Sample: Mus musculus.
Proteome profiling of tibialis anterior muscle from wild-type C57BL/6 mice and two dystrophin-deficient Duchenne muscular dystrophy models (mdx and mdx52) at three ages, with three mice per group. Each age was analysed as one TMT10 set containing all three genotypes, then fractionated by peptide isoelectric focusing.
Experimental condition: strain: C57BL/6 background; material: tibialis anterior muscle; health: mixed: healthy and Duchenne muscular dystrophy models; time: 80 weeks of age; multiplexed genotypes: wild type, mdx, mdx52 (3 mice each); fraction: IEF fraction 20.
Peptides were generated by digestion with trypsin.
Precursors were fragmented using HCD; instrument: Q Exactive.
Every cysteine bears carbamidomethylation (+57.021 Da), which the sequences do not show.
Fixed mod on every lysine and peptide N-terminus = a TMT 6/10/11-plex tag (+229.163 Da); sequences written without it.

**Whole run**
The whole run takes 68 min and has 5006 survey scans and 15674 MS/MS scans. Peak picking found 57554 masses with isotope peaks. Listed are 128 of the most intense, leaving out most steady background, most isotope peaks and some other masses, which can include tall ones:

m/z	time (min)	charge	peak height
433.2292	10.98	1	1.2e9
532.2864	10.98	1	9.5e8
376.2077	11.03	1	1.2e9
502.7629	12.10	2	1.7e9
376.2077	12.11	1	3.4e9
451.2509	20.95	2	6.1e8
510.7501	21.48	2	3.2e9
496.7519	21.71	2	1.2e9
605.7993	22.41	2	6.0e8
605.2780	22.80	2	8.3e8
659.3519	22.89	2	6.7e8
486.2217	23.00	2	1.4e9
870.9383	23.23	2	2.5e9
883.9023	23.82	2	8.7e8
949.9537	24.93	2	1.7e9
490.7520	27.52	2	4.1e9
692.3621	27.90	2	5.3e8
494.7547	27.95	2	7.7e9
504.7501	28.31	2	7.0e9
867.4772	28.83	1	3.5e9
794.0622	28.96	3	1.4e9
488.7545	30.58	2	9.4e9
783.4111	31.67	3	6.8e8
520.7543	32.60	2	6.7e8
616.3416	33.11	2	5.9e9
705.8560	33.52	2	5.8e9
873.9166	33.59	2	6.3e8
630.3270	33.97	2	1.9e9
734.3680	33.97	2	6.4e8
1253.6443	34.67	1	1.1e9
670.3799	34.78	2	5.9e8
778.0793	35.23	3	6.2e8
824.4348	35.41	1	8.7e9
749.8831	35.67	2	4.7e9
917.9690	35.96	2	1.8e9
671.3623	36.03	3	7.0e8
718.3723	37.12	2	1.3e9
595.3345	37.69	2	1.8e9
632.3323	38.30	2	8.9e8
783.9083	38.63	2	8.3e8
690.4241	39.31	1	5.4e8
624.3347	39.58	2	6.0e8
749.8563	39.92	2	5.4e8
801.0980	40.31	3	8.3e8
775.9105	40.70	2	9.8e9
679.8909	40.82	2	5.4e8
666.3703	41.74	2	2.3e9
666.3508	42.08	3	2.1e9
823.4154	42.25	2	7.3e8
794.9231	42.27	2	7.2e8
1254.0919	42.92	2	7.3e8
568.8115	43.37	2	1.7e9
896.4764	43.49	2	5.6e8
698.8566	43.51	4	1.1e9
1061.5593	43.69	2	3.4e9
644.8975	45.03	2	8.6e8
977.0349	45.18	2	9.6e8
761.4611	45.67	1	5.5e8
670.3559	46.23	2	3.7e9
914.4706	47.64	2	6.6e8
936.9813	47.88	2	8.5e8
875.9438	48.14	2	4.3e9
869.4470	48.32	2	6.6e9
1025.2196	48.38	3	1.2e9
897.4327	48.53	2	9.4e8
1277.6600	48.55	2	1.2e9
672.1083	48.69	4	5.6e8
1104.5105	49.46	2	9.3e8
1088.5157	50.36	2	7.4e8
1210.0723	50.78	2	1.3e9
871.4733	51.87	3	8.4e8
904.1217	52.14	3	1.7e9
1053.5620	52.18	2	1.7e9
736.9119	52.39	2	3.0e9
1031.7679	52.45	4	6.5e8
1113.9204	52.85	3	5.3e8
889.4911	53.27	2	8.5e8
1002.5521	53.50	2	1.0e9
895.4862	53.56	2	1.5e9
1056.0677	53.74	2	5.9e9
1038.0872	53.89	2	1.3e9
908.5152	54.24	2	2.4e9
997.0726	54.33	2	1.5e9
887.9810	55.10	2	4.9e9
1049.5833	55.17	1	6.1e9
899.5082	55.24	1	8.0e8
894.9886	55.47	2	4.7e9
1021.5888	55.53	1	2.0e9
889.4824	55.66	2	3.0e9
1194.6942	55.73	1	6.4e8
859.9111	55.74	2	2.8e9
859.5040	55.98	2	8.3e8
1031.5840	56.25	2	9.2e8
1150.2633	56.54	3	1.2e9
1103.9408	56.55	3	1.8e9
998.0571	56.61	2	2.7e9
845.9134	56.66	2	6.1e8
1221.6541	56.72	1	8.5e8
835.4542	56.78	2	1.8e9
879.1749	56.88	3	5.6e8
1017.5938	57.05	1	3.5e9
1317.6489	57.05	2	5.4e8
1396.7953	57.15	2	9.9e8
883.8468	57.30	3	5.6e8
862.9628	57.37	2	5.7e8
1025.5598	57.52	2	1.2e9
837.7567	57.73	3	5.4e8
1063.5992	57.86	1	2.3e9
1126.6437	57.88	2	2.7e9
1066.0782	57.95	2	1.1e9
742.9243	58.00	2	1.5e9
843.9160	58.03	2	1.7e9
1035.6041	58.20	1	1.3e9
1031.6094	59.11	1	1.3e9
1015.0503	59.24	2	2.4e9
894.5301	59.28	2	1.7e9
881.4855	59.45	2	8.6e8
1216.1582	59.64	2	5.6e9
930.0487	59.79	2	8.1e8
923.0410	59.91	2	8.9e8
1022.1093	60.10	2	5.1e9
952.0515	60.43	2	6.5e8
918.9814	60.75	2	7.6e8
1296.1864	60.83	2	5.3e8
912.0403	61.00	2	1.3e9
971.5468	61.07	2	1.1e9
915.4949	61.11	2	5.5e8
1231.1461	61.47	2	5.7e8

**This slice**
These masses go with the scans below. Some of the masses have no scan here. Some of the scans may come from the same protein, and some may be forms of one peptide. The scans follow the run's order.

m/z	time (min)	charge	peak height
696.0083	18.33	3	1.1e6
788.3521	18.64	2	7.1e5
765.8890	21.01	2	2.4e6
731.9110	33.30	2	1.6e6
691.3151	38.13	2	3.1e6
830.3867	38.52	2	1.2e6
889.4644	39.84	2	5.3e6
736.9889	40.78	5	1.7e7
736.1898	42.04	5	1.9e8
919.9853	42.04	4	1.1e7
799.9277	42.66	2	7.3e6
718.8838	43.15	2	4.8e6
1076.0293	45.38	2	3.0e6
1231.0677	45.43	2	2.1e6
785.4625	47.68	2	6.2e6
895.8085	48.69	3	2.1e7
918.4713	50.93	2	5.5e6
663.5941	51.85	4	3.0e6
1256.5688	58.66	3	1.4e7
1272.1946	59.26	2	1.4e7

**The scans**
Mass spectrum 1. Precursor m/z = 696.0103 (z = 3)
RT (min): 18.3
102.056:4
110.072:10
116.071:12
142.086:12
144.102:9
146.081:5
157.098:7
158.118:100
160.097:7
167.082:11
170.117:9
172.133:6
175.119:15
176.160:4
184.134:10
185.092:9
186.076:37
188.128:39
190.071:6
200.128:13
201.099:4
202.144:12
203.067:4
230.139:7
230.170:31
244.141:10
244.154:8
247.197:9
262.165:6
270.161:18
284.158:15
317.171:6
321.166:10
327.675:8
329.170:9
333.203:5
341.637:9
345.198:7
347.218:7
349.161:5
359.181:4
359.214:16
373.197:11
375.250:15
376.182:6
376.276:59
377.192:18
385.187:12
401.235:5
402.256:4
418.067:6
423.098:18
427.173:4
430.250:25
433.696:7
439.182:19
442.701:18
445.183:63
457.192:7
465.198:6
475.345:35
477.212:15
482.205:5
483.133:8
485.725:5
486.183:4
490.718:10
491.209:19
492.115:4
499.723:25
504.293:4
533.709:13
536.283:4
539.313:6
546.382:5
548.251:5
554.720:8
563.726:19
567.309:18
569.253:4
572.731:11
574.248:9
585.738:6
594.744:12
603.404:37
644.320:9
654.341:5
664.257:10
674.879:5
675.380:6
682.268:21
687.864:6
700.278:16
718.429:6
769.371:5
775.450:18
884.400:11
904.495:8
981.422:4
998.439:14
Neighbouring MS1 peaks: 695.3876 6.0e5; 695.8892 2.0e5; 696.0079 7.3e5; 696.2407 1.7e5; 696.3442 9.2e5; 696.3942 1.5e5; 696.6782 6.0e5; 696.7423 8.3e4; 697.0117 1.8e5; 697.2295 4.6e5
What each peak is: 376.276 y1, 475.345 y2, 546.382 y3, 603.404 y4, 718.429 y5, 775.450 y6, 904.495 y7, 359.214 b1, 430.250 b2, 567.309 b3, 284.158 b3++, 654.341 b4, 327.675 b4++, 769.371 b5, 385.187 b5++, 884.400 b6, 442.701 b6++, 998.439 b7, 499.723 b7++, 548.251 b8++, 536.283 y9-NH3++, 376.182 b5-H2O++, 433.696 b6-H2O++, 490.718 b7-H2O++, 491.209 b7-NH3++, 402.256 a2, 539.313 a3, 486.183 int PSEGD, 102.056 immonium E, 110.072 immonium H, 230.170 tag ion
Candidate sequences:
1) EAHSDDNPSEGDGAVK (prob. 99%)

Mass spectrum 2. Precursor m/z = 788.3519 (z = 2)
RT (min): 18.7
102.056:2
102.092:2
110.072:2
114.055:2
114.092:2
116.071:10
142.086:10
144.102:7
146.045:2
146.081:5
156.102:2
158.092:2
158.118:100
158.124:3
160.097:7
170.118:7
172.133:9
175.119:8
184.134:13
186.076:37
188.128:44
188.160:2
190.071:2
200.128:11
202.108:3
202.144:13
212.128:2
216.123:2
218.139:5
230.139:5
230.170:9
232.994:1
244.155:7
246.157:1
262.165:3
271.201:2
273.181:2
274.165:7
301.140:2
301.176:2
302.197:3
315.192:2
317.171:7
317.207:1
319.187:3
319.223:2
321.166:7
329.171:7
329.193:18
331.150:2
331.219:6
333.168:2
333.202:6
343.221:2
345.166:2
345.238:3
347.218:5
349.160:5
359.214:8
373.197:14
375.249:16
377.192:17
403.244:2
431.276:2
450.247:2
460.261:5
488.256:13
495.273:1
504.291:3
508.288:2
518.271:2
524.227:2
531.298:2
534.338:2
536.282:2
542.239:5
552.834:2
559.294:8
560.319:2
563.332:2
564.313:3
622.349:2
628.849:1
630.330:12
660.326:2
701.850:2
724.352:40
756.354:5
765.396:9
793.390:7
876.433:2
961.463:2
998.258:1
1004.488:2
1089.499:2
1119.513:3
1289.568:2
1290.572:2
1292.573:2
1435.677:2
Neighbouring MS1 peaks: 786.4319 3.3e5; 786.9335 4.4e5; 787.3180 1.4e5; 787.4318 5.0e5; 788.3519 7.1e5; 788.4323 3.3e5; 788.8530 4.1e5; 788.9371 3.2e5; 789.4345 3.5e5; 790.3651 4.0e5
What each peak is: 175.119 y1, 246.157 y2, 359.214 b1, 488.256 b2, 559.294 b3, 630.330 b4, 793.390 b5, 158.092 y1-NH3, 329.193 y3-CH4SO, 876.433 b6-CH4SO, 1004.488 b7-CH4SO, 1119.513 b8-CH4SO, 331.219 a1, 460.261 a2, 531.298 a3, 765.396 a5, 756.354 p-CH4SO++, 102.056 immonium E, 230.170 tag ion
Candidate sequences:
1) EEAAYM(+15.99)QDM(+15.99)AR (prob. 90%)

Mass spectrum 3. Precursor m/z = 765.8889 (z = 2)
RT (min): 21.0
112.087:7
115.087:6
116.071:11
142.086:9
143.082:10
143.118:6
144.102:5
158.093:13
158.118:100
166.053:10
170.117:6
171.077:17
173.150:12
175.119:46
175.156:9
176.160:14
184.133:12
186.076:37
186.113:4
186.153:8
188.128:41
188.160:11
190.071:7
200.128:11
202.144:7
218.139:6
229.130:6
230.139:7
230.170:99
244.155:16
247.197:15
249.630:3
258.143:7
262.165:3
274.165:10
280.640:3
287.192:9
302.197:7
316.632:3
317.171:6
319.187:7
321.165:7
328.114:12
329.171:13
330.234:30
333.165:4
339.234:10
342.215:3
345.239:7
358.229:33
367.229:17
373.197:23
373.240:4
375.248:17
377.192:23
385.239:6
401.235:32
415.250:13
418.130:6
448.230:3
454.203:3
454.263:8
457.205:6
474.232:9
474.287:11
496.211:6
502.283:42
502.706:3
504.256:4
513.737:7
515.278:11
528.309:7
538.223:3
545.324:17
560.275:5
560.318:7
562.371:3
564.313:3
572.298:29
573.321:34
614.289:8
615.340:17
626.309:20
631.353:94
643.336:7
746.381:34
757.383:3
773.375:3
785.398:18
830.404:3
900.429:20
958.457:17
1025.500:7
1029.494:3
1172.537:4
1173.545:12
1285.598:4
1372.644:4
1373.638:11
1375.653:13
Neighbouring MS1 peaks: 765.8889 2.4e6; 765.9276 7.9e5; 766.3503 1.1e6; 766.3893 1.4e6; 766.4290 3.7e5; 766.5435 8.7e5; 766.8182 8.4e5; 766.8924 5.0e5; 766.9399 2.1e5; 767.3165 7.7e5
What each peak is: 175.119 y1, 631.353 y7, 746.381 y8, 958.457 y10, 1029.494 y11, 1173.545 y13, 358.229 b1, 415.250 b2, 502.283 b3, 573.321 b4, 785.398 b6, 900.429 b7, 1172.537 b11, 158.093 y1-NH3, 229.130 y2-NH3, 342.215 y3-NH3, 330.234 a1, 474.287 a3, 545.324 a4, 757.383 p-NH3++, 328.114 int PDD, 112.087 immonium R-NH3, 230.170 tag ion
Candidate sequences:
1) QGSAPDDSGAGLAR (prob. 99%)

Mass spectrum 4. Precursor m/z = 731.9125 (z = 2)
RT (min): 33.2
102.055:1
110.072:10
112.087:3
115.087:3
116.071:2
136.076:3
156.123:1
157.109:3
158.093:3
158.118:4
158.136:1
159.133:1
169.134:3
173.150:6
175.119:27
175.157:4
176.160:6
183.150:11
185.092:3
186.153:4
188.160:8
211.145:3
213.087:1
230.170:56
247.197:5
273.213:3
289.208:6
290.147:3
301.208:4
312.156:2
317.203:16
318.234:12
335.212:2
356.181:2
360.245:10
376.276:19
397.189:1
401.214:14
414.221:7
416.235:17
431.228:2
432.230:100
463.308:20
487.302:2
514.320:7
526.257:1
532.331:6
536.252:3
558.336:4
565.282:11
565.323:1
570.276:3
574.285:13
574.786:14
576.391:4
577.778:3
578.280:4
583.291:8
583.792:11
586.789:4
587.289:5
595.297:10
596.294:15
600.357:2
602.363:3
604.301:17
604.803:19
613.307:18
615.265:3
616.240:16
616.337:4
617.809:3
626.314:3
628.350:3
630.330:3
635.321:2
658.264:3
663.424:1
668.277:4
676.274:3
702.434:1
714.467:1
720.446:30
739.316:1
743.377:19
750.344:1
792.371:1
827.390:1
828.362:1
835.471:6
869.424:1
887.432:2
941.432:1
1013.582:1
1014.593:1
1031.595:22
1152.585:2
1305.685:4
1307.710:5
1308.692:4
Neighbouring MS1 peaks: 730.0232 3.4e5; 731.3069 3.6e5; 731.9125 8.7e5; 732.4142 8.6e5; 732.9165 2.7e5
What each peak is: 376.276 y1, 463.308 y2, 576.391 y3, 663.424 y4, 720.446 y5, 835.471 y6, 1031.595 y8, 317.203 b1, 432.230 b2, 628.350 b4, 743.377 b5, 887.432 b7, 702.434 y5-H2O, 1013.582 y8-H2O, 414.221 b2-H2O, 869.424 b7-H2O, 289.208 a1, 600.357 a4, 312.156 int DPV, 230.170 tag ion, 1014.593 y8-H2O M+1
Candidate sequences:
1) SDPVDGSISK (prob. 99%)

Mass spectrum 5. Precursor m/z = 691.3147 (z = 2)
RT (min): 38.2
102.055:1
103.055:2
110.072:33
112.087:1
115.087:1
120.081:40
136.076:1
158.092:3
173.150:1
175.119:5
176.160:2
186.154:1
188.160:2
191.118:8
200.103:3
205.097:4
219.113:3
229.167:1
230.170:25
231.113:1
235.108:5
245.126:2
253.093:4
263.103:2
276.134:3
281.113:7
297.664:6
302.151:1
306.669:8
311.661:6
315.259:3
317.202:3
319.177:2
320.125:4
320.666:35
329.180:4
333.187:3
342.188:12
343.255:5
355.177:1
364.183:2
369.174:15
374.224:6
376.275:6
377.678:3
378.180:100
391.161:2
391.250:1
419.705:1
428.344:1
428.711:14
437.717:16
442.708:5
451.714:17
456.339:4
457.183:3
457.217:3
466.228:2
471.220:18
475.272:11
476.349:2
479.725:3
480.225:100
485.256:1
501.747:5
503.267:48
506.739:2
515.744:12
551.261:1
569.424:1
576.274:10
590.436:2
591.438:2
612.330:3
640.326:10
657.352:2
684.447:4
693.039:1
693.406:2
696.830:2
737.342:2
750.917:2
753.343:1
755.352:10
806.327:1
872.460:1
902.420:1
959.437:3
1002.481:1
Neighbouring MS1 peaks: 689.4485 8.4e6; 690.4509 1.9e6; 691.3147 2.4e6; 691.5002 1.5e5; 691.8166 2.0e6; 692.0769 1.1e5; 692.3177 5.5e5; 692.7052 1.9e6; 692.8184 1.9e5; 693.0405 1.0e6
What each peak is: 281.113 y2, 317.202 b1, 374.224 b2, 503.267 b3, 640.326 b4, 755.352 b5, 378.180 b5++, 902.420 b6, 451.714 b6++, 959.437 b7, 480.225 b7++, 515.744 b8++, 551.261 b9++, 263.103 y2-H2O, 485.256 b3-H2O, 737.342 b5-H2O, 369.174 b5-H2O++, 442.708 b6-H2O++, 471.220 b7-H2O++, 506.739 b8-H2O++, 475.272 a3, 612.330 a4, 191.118 int AF-CO, 200.103 int GAA, 205.097 int FG, 219.113 int AF, 253.093 int HD, 276.134 int FGA, 320.125 int DFG, 391.161 int DFGA, 457.183 int HDFG, 102.055 immonium E, 110.072 immonium H, 120.081 immonium F, 230.170 tag ion
Candidate sequences:
1) SGEHDFGAAFD (prob. 99%)

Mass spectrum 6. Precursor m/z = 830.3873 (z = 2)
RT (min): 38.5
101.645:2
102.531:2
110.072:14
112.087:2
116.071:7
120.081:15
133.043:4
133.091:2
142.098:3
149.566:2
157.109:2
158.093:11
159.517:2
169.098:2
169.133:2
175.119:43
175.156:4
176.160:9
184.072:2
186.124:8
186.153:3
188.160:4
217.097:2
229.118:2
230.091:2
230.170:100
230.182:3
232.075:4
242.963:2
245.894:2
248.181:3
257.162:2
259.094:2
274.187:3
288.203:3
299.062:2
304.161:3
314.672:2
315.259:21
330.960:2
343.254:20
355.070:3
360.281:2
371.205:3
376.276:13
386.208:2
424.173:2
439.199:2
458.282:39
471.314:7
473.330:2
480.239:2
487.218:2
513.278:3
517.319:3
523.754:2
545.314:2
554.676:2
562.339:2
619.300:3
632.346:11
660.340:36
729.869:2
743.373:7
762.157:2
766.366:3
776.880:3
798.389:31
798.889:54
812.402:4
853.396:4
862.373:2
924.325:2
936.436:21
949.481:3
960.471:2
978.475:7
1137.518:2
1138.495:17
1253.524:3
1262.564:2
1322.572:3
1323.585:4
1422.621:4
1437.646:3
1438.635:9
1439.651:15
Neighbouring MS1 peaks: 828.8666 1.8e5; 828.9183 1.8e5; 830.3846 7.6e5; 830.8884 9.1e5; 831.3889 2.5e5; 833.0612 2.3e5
What each peak is: 175.119 y1, 274.187 y2, 619.300 y5, 766.366 y6, 853.396 y7, 343.254 b1, 458.282 b2, 545.314 b3, 660.340 b4, 157.109 y1-H2O, 158.093 y1-NH3, 257.162 y2-NH3, 371.205 y3-NH3, 936.436 y8-CH4SO, 1138.495 y10-CH4SO, 1253.524 y11-CH4SO, 743.373 b5-CH4SO, 315.259 a1, 517.319 a3, 632.346 a4, 798.389 p-CH4SO++, 112.087 immonium R-NH3, 120.081 immonium F, 133.043 immonium C(cam), 230.170 tag ion, 798.889 p-CH4SO++ M+1
Candidate sequences:
1) LDSDM(+15.99)SFCANVR (prob. 99%)

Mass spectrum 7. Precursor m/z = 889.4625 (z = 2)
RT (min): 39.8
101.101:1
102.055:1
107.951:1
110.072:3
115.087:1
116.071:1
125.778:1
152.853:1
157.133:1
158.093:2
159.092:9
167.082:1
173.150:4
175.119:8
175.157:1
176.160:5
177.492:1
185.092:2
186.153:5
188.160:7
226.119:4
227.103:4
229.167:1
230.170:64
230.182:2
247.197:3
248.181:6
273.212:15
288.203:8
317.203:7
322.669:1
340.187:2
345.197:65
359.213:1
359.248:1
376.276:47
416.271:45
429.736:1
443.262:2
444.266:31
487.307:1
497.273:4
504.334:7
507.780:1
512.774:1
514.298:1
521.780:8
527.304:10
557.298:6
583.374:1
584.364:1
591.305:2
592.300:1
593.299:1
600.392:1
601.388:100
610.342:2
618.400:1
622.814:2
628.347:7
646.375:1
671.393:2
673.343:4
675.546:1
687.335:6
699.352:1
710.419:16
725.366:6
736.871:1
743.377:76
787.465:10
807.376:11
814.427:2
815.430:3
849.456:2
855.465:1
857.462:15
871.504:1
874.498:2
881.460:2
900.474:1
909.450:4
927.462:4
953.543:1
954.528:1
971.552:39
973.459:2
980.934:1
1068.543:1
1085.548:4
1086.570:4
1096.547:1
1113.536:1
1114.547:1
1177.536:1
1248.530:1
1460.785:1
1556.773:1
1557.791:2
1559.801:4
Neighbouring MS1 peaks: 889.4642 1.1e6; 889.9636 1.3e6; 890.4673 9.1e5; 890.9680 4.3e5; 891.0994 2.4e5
What each peak is: 376.276 y1, 504.334 y2, 601.388 y3, 787.465 y4, 874.498 y5, 971.552 y6, 1086.570 y7, 345.197 b1, 444.266 b2, 591.305 b3, 807.376 b5, 1177.536 b8, 359.248 y1-NH3, 487.307 y2-NH3, 583.374 y3-H2O, 584.364 y3-NH3, 953.543 y6-H2O, 954.528 y6-NH3, 527.304 b3-CH4SO, 628.347 b4-CH4SO, 743.377 b5-CH4SO, 927.462 b7-CH4SO, 973.459 b7-H2O, 1113.536 b8-CH4SO, 317.203 a1, 416.271 a2, 857.462 p-CH4SO++, 167.082 int PS-H2O, 185.092 int PS, 226.119 int PQ, 159.092 immonium W, 230.170 tag ion, 1114.547 b8-CH4SO M+1
Candidate sequences:
1) DVM(+15.99)TDPSWPQK (prob. 99%)

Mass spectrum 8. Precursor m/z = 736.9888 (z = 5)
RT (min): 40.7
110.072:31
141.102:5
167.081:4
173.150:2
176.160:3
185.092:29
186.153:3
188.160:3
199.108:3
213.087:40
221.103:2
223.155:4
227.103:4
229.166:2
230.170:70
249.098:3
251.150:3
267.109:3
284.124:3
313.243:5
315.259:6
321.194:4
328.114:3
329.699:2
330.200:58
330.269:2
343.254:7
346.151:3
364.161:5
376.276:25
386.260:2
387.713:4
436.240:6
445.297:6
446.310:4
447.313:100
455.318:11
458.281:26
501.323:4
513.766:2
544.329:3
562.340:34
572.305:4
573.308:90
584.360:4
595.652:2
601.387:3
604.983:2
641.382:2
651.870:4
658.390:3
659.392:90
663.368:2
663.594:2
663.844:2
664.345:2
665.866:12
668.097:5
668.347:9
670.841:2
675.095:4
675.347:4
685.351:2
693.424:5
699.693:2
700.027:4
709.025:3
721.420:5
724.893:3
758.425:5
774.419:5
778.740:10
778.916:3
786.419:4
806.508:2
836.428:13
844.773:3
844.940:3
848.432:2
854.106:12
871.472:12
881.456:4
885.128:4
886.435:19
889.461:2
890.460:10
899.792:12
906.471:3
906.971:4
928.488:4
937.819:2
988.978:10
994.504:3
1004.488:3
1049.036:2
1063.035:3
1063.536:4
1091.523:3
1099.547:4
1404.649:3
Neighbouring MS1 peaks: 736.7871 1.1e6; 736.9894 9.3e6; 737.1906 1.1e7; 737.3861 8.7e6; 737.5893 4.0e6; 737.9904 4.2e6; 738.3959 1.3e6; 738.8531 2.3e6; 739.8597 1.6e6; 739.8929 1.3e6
What each peak is: 376.276 y1, 447.313 y2, 562.340 y3, 659.392 y4, 330.200 y4++, 774.419 y5, 387.713 y5++, 871.472 y6, 436.240 y6++, 343.254 b1, 458.281 b2, 573.308 b3, 886.435 b6, 665.866 b8++, 778.916 b10++, 836.428 b11++, 988.978 b13++, 778.740 b14+++, 854.106 b16+++, 899.792 b17+++, 544.329 y3-H2O, 641.382 y4-H2O, 321.194 y4-H2O++, 315.259 a1, 185.092 int DP-CO, 199.108 int PT, 213.087 int DP, 223.155 int HI-CO, 227.103 int PE, 249.098 int EH-H2O, 251.150 int HI, 267.109 int EH, 284.124 int PDA, 328.114 int DDP, 346.151 int PEH-H2O, 364.161 int PEH, 445.297 int SK, 455.318 int KP, 584.360 int KPE, 663.368 int W(+3.99)DK, 721.420 int KPEH, 758.425 int PTDSK, 1004.488 int PEDW(+3.99)DK, 110.072 immonium H, 230.170 tag ion
Candidate sequences:
1) IDDPTDSKPEDW(+3.99)DKPEHIPDPDAK (prob. 85%)

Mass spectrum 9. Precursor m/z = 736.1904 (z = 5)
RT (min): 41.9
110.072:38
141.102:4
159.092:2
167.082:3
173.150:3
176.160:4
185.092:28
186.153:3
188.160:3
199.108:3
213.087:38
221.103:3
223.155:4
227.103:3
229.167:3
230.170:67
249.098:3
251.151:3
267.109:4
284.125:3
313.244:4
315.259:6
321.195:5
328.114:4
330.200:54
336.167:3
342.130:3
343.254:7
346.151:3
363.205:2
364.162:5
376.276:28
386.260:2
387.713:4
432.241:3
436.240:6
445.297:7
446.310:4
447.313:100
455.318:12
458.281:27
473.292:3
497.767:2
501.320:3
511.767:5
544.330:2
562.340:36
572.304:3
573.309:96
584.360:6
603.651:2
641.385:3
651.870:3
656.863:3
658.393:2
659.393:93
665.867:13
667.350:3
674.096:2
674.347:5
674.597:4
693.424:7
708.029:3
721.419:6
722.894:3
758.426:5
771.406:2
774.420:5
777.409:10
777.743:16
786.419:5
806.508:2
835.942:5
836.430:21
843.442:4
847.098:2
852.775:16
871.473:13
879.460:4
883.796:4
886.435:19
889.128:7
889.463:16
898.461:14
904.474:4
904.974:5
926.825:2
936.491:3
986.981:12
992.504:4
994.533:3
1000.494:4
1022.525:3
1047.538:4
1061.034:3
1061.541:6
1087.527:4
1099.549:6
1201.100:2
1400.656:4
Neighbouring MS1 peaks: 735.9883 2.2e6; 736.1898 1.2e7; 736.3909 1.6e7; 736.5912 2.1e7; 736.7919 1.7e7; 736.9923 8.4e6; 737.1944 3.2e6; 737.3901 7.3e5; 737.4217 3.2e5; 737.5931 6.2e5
Relative to scan 8, this peptide measures about 3.99 Da lighter. Shared peaks include scan 8's y2, y3, y4, y4++, y5, y5++, y6 and y6++. Moved by the same mass, divided by the ion's charge: that scan's b13++ to 986.981, b14+++ to 777.409, b16+++ to 852.775, b17+++ to 898.461.
What each peak is: 376.276 y1, 447.313 y2, 562.340 y3, 659.393 y4, 330.200 y4++, 774.420 y5, 387.713 y5++, 871.473 y6, 436.240 y6++, 343.254 b1, 458.281 b2, 573.309 b3, 771.406 b5, 886.435 b6, 665.867 b8++, 836.430 b11++, 986.981 b13++, 777.409 b14+++, 852.775 b16+++, 898.461 b17+++, 544.330 y3-H2O, 641.385 y4-H2O, 321.195 y4-H2O++, 994.533 y13-H2O++, 656.863 b8-H2O++, 315.259 a1, 185.092 int DP-CO, 199.108 int PT, 213.087 int DP, 223.155 int HI-CO, 227.103 int PE, 249.098 int EH-H2O, 251.151 int HI, 267.109 int EH, 284.125 int PDA, 328.114 int DDP, 342.130 int PED, 346.151 int PEH-H2O, 364.162 int PEH, 445.297 int SK, 455.318 int KP, 473.292 int DK, 584.360 int KPE, 721.419 int KPEH, 758.426 int PTDSK, 1000.494 int PEDWDK, 110.072 immonium H, 159.092 immonium W, 230.170 tag ion, 777.743 b14+++ M+1
Candidate sequences:
1) IDDPTDSKPEDWDKPEHIPDPDAK (prob. 99%)

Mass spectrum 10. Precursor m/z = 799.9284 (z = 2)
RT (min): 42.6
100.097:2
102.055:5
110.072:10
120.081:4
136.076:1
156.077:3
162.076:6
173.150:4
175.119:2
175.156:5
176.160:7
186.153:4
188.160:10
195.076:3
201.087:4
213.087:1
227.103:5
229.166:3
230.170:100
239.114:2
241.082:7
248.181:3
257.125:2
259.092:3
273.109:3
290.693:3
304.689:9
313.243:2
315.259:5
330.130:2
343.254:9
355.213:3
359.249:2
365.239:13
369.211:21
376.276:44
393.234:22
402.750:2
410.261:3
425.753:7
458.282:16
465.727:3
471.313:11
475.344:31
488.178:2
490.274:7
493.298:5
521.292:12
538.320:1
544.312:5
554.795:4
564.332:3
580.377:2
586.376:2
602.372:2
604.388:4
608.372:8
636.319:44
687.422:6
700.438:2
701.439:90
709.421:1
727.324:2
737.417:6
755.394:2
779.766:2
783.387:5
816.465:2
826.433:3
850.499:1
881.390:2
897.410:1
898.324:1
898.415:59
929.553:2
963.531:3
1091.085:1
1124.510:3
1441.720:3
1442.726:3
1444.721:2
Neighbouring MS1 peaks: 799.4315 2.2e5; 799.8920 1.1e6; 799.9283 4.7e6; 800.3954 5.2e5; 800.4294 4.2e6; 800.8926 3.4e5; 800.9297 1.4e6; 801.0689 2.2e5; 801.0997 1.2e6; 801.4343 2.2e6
What each peak is: 376.276 y1, 475.344 y2, 604.388 y3, 701.439 y4, 816.465 y5, 963.531 y6, 393.234 b1, 521.292 b2, 636.319 b3, 783.387 b4, 898.415 b5, 1124.510 b7, 359.249 y1-NH3, 586.376 y3-H2O, 881.390 b5-NH3, 365.239 a1, 493.298 a2, 755.394 a4, 213.087 int DP, 227.103 int PE, 102.055 immonium E, 120.081 immonium F, 136.076 immonium Y, 230.170 tag ion
Candidate sequences:
1) YQDFDPEVK (prob. 99%)

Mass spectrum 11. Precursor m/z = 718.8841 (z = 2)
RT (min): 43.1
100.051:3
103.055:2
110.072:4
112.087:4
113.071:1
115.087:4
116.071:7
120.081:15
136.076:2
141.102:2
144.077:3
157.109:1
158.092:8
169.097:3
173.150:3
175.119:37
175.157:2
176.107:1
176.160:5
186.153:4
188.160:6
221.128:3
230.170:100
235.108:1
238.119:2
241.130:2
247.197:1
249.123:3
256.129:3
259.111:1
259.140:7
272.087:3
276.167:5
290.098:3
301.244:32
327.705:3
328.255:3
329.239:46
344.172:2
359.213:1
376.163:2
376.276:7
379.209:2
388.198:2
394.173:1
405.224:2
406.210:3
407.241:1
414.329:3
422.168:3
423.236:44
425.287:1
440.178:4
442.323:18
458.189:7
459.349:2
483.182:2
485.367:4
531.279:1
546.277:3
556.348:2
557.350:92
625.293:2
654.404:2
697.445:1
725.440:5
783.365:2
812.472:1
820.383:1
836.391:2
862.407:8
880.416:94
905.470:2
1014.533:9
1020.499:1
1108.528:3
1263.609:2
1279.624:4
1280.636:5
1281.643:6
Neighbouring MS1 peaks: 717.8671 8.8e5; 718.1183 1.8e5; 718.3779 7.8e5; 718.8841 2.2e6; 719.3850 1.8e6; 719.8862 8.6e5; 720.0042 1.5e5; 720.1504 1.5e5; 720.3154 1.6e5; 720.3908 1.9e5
What each peak is: 175.119 y1, 276.167 y2, 423.236 y3, 625.293 y5, 783.365 y7, 880.416 y8, 1108.528 y10, 329.239 b1, 442.323 b2, 557.350 b3, 654.404 b4, 725.440 b5, 812.472 b6, 1014.533 b8, 157.109 y1-H2O, 158.092 y1-NH3, 259.140 y2-NH3, 405.224 y3-H2O, 406.210 y3-NH3, 862.407 y8-H2O, 301.244 a1, 414.329 a2, 697.445 a5, 141.102 int PA-CO, 169.097 int PA, 221.128 int FT-CO, 238.119 int PAS-H2O, 249.123 int FT, 256.129 int PAS, 272.087 int SSD-H2O, 290.098 int SSD, 458.189 int PASSD, 112.087 immonium R-NH3, 120.081 immonium F, 230.170 tag ion
Candidate sequences:
1) VLDPASSDFTR (prob. 99%)

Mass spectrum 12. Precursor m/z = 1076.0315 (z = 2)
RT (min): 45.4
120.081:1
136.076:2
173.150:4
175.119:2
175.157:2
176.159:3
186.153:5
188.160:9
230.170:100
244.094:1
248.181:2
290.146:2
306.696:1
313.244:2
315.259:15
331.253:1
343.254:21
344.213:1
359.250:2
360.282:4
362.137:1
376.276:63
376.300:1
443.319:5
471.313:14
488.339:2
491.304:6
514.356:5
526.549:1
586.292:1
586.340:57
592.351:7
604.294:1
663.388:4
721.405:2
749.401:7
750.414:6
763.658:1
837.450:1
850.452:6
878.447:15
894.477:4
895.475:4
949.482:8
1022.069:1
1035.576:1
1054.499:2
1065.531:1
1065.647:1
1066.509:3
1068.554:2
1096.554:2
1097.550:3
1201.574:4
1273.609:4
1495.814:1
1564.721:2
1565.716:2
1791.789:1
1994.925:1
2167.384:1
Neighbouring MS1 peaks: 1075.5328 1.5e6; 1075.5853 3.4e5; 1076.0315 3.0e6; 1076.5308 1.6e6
What each peak is: 376.276 y1, 491.304 y2, 592.351 y3, 663.388 y4, 750.414 y5, 837.450 y6, 894.477 y7, 1054.499 y8, 1201.574 y9, 1564.721 y12, 343.254 b1, 471.313 b2, 586.340 b3, 749.401 b4, 878.447 b5, 949.482 b6, 1096.554 b7, 359.250 y1-NH3, 315.259 a1, 443.319 a2, 721.405 a4, 850.452 a5, 1068.554 a7, 244.094 int QD, 120.081 immonium F, 136.076 immonium Y, 230.170 tag ion, 895.475 y7 M+1, 1097.550 b7 M+1, 1565.716 y12 M+1
Candidate sequences:
1) LQDYEAFCGSSATDK isolated at M+1 (prob. 99%)

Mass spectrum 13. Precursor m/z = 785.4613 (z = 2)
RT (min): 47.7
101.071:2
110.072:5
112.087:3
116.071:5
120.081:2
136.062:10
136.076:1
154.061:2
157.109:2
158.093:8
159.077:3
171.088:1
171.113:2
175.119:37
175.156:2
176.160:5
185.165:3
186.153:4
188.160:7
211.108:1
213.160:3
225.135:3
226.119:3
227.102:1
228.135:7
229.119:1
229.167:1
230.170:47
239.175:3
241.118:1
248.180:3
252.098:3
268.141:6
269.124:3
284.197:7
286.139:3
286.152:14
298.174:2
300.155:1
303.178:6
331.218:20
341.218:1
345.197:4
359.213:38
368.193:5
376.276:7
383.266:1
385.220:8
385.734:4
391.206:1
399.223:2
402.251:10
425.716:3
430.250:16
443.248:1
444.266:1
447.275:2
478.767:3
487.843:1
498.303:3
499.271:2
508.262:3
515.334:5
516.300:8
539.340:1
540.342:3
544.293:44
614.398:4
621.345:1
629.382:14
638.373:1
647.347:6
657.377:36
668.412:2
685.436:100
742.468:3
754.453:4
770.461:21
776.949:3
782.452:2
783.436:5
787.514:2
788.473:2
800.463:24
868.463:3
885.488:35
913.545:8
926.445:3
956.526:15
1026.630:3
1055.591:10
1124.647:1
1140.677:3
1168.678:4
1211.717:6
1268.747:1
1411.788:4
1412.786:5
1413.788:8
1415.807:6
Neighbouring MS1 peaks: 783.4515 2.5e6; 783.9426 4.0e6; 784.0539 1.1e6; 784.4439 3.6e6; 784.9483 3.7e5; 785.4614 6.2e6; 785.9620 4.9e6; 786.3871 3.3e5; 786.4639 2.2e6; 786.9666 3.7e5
What each peak is: 175.119 y1, 303.178 y2, 402.251 y3, 515.334 y4, 614.398 y5, 685.436 y6, 800.463 y7, 913.545 y8, 1026.630 y9, 1140.677 y10, 1211.717 y11, 359.213 b1, 430.250 b2, 544.293 b3, 657.377 b4, 770.461 b5, 885.488 b6, 956.526 b7, 1055.591 b8, 1168.678 b9, 157.109 y1-H2O, 158.093 y1-NH3, 286.152 y2-NH3, 385.220 y3-NH3, 498.303 y4-NH3, 668.412 y6-NH3, 783.436 y7-NH3, 868.463 b6-NH3, 331.218 a1, 516.300 a3, 629.382 a4, 742.468 a5, 776.949 p-NH3++, 171.113 int AV, 185.165 int VI-CO, 213.160 int VI, 228.135 int NL, 229.119 int LN(+0.98), 284.197 int AVI, 286.139 int N(+0.98)AV, 300.155 int LN(+0.98)A, 341.218 int NLL, 383.266 int AVIV, 399.223 int LN(+0.98)AV, 101.071 immonium Q, 112.087 immonium R-NH3, 230.170 tag ion
Candidate sequences:
1) EANLLN(+0.98)AVIVQR (prob. 99%)

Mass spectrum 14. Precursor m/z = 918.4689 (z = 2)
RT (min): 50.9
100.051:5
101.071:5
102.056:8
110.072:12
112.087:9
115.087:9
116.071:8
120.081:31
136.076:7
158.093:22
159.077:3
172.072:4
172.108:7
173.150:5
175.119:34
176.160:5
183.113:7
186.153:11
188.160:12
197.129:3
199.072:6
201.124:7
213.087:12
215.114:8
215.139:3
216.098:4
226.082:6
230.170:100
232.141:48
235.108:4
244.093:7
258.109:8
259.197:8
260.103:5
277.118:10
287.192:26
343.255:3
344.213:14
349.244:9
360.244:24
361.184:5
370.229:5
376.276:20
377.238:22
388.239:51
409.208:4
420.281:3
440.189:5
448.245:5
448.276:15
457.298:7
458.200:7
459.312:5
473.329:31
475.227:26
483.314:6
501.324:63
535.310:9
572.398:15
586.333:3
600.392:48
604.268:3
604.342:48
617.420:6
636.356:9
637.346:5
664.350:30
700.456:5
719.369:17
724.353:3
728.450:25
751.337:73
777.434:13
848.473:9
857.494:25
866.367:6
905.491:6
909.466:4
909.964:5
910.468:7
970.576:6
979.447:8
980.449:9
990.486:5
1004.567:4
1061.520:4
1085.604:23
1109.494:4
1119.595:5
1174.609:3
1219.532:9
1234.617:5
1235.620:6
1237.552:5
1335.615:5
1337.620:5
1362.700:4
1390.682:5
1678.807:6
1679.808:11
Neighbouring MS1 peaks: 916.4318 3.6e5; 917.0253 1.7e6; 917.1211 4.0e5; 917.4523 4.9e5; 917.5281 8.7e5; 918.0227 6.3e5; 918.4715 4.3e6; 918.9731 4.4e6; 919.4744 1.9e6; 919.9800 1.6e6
What each peak is: 175.119 y1, 232.141 y2, 361.184 y3, 475.227 y4, 604.268 y5, 751.337 y6, 866.367 y7, 979.447 y8, 1335.615 y11, 287.192 b1, 388.239 b2, 501.324 b3, 600.392 b4, 728.450 b5, 857.494 b6, 970.576 b7, 1085.604 b8, 158.093 y1-NH3, 215.114 y2-NH3, 458.200 y4-NH3, 1219.532 y10-NH3, 370.229 b2-H2O, 483.314 b3-H2O, 259.197 a1, 360.244 a2, 473.329 a3, 572.398 a4, 700.456 a5, 909.466 p-H2O++, 909.964 p-NH3++, 197.129 int TL-H2O, 215.139 int TL, 216.098 int EN-CO, 226.082 int EN-H2O, 244.093 int EN, 258.109 int QE, 277.118 int FE, 101.071 immonium Q, 102.056 immonium E, 112.087 immonium R-NH3, 120.081 immonium F, 230.170 tag ion, 910.468 p-NH3++ M+1, 980.449 y8 M+1
Candidate sequences:
1) GTLVQELDFENEGR (prob. 99%)

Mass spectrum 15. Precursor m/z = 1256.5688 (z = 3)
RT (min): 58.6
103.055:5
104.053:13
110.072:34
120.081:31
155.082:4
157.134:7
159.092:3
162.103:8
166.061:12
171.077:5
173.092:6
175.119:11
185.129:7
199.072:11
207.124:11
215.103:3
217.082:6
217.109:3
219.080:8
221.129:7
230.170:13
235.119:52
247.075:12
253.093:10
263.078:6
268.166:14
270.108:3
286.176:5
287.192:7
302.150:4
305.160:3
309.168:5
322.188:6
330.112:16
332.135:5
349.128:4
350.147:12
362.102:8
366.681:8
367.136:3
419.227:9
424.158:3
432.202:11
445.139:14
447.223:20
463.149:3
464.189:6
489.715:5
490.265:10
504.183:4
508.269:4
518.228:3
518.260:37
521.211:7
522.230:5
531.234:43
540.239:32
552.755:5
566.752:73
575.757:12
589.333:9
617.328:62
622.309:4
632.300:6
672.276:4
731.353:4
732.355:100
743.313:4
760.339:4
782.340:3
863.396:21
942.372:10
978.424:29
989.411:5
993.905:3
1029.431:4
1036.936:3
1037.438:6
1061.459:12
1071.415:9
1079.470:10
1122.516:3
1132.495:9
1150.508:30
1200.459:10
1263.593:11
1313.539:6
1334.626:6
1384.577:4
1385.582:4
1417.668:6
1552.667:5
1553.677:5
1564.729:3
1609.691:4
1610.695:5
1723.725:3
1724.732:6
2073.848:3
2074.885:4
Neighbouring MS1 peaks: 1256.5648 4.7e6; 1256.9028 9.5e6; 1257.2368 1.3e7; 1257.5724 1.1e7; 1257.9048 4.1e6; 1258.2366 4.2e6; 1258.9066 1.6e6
What each peak is: 175.119 y1, 322.188 y2, 508.269 y3, 622.309 y4, 782.340 y5, 942.372 y6, 1071.415 y7, 1200.459 y8, 1313.539 y9, 1384.577 y10, 1552.667 y12, 1609.691 y13, 1723.725 y14, 1036.936 y17++, 287.192 b1, 447.223 b2, 518.260 b3, 617.328 b4, 732.355 b5, 863.396 b6, 978.424 b7, 1079.470 b8, 1150.508 b9, 1263.593 b10, 1334.626 b11, 305.160 y2-NH3, 1061.459 b8-H2O, 1132.495 b9-H2O, 1417.668 b12-H2O, 1564.729 b13-H2O, 419.227 a2, 490.265 a3, 589.333 a4, 1122.516 a9, 155.082 int GP, 157.134 int AL-CO, 173.092 int TA, 185.129 int AL, 199.072 int DT-H2O, 207.124 int PH-CO, 215.103 int VD, 217.082 int DT, 219.080 int DM-CO, 235.119 int PH, 247.075 int DM, 253.093 int HD, 268.166 int TAL-H2O, 286.176 int TAL, 350.147 int PHD, 362.102 int DMD, 367.136 int HDN, 424.158 int HDNG, 463.149 int DMDT, 464.189 int PHDN, 521.211 int PHDNG, 104.053 immonium M, 110.072 immonium H, 120.081 immonium F, 159.092 immonium W, 230.170 tag ion, 1037.438 y17++ M+1, 1385.582 y10 M+1, 1553.677 y12 M+1, 1610.695 y13 M+1, 1724.732 y14 M+1
Candidate sequences:
1) GCAVDMDTALATFIPHDNGPAAIEECCNWFR (prob. 99%)

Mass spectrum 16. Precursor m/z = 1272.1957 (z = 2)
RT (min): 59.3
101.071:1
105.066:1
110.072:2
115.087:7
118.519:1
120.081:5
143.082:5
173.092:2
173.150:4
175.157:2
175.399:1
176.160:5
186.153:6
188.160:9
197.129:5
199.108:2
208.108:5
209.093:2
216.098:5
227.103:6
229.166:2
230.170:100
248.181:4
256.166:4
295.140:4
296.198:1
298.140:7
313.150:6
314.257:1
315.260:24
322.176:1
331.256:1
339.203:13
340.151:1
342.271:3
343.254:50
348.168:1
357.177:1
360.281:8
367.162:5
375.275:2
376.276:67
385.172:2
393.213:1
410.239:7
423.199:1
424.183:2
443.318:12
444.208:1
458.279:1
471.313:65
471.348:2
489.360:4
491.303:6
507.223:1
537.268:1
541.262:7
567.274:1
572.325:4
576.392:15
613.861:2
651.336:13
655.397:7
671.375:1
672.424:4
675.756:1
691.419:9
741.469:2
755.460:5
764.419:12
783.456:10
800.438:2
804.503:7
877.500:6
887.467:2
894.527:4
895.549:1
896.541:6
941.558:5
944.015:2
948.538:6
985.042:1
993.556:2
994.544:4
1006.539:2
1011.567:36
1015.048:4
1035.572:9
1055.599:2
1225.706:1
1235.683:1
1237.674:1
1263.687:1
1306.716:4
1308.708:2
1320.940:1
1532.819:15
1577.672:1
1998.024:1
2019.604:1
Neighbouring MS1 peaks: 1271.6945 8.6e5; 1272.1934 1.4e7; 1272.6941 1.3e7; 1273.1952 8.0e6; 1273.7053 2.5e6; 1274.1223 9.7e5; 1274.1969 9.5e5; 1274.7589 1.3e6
What each peak is: 376.276 y1, 491.303 y2, 651.336 y3, 764.419 y4, 877.500 y5, 948.538 y6, 1035.572 y7, 1235.683 y9, 1306.716 y10, 1532.819 y12, 343.254 b1, 471.313 b2, 655.397 b4, 783.456 b5, 896.541 b6, 1011.567 b7, 1237.674 b9, 1308.708 b10, 993.556 b7-H2O, 994.544 b7-NH3, 315.260 a1, 443.318 a2, 755.460 a5, 1263.687 p-NH3++, 199.108 int PE-CO, 209.093 int PE-H2O, 216.098 int SQ, 227.103 int PE, 295.140 int QPS-H2O, 298.140 int PEA, 313.150 int QPS, 357.177 int QLD, 385.172 int PEAS, 444.208 int SQLD, 541.262 int PSQLD, 101.071 immonium Q, 230.170 tag ion
Candidate sequences:
1) LQPSQLDPEASISAILCDK (prob. 99%)

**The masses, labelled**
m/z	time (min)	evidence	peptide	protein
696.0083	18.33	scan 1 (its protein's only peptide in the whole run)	EAHSDDNPSEGDGAVK	Arhgef12 (rests on one peptide)
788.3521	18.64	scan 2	EEAAYM(+15.99)QDM(+15.99)AR	Adck5
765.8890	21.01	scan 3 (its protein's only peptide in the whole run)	QGSAPDDSGAGLAR	Fam185a (rests on one peptide)
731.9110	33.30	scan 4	SDPVDGSISK	Pgm1
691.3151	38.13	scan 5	SGEHDFGAAFD	Pgm1
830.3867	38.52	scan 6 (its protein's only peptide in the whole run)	LDSDM(+15.99)SFCANVR	Plod1 (rests on one peptide)
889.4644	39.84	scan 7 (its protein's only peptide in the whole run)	DVM(+15.99)TDPSWPQK	Col15a1 (rests on one peptide)
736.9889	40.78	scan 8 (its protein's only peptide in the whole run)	IDDPTDSKPEDW(+3.99)DKPEHIPDPDAK	Calr (rests on one peptide)
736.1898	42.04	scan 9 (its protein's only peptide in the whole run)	IDDPTDSKPEDWDKPEHIPDPDAK	Calr (rests on one peptide)
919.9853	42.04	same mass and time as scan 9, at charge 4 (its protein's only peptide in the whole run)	IDDPTDSKPEDWDKPEHIPDPDAK	Calr (rests on one peptide)
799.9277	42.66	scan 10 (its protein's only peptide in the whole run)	YQDFDPEVK	F2 (rests on one peptide)
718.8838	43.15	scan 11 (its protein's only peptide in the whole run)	VLDPASSDFTR	Rrp12 (rests on one peptide)
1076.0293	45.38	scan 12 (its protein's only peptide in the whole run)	LQDYEAFCGSSATDK isolated at M+1	Mocs3 (rests on one peptide)
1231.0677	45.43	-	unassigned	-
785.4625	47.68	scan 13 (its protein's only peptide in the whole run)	EANLLN(+0.98)AVIVQR	Nsfl1c (rests on one peptide)
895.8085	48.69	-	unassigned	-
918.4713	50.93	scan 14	GTLVQELDFENEGR	Adck5
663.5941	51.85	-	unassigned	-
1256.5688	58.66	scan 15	GCAVDMDTALATFIPHDNGPAAIEECCNWFR	Agl
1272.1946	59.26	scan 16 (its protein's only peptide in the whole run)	LQPSQLDPEASISAILCDK	Tacc2 (rests on one peptide)

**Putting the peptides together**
- Scans 2 and 14: 2 peptides of Uncharacterized aarF domain-containing protein kinase 5 (Adck5, Q80V03). These scans cover residues 270-283 and 450-460 of its 582 residues.
- Scans 4 and 5: 2 peptides of Phosphoglucomutase-1 (Pgm1, Q9D0F9). These scans cover residues 278-288 and 477-486 of its 562 residues.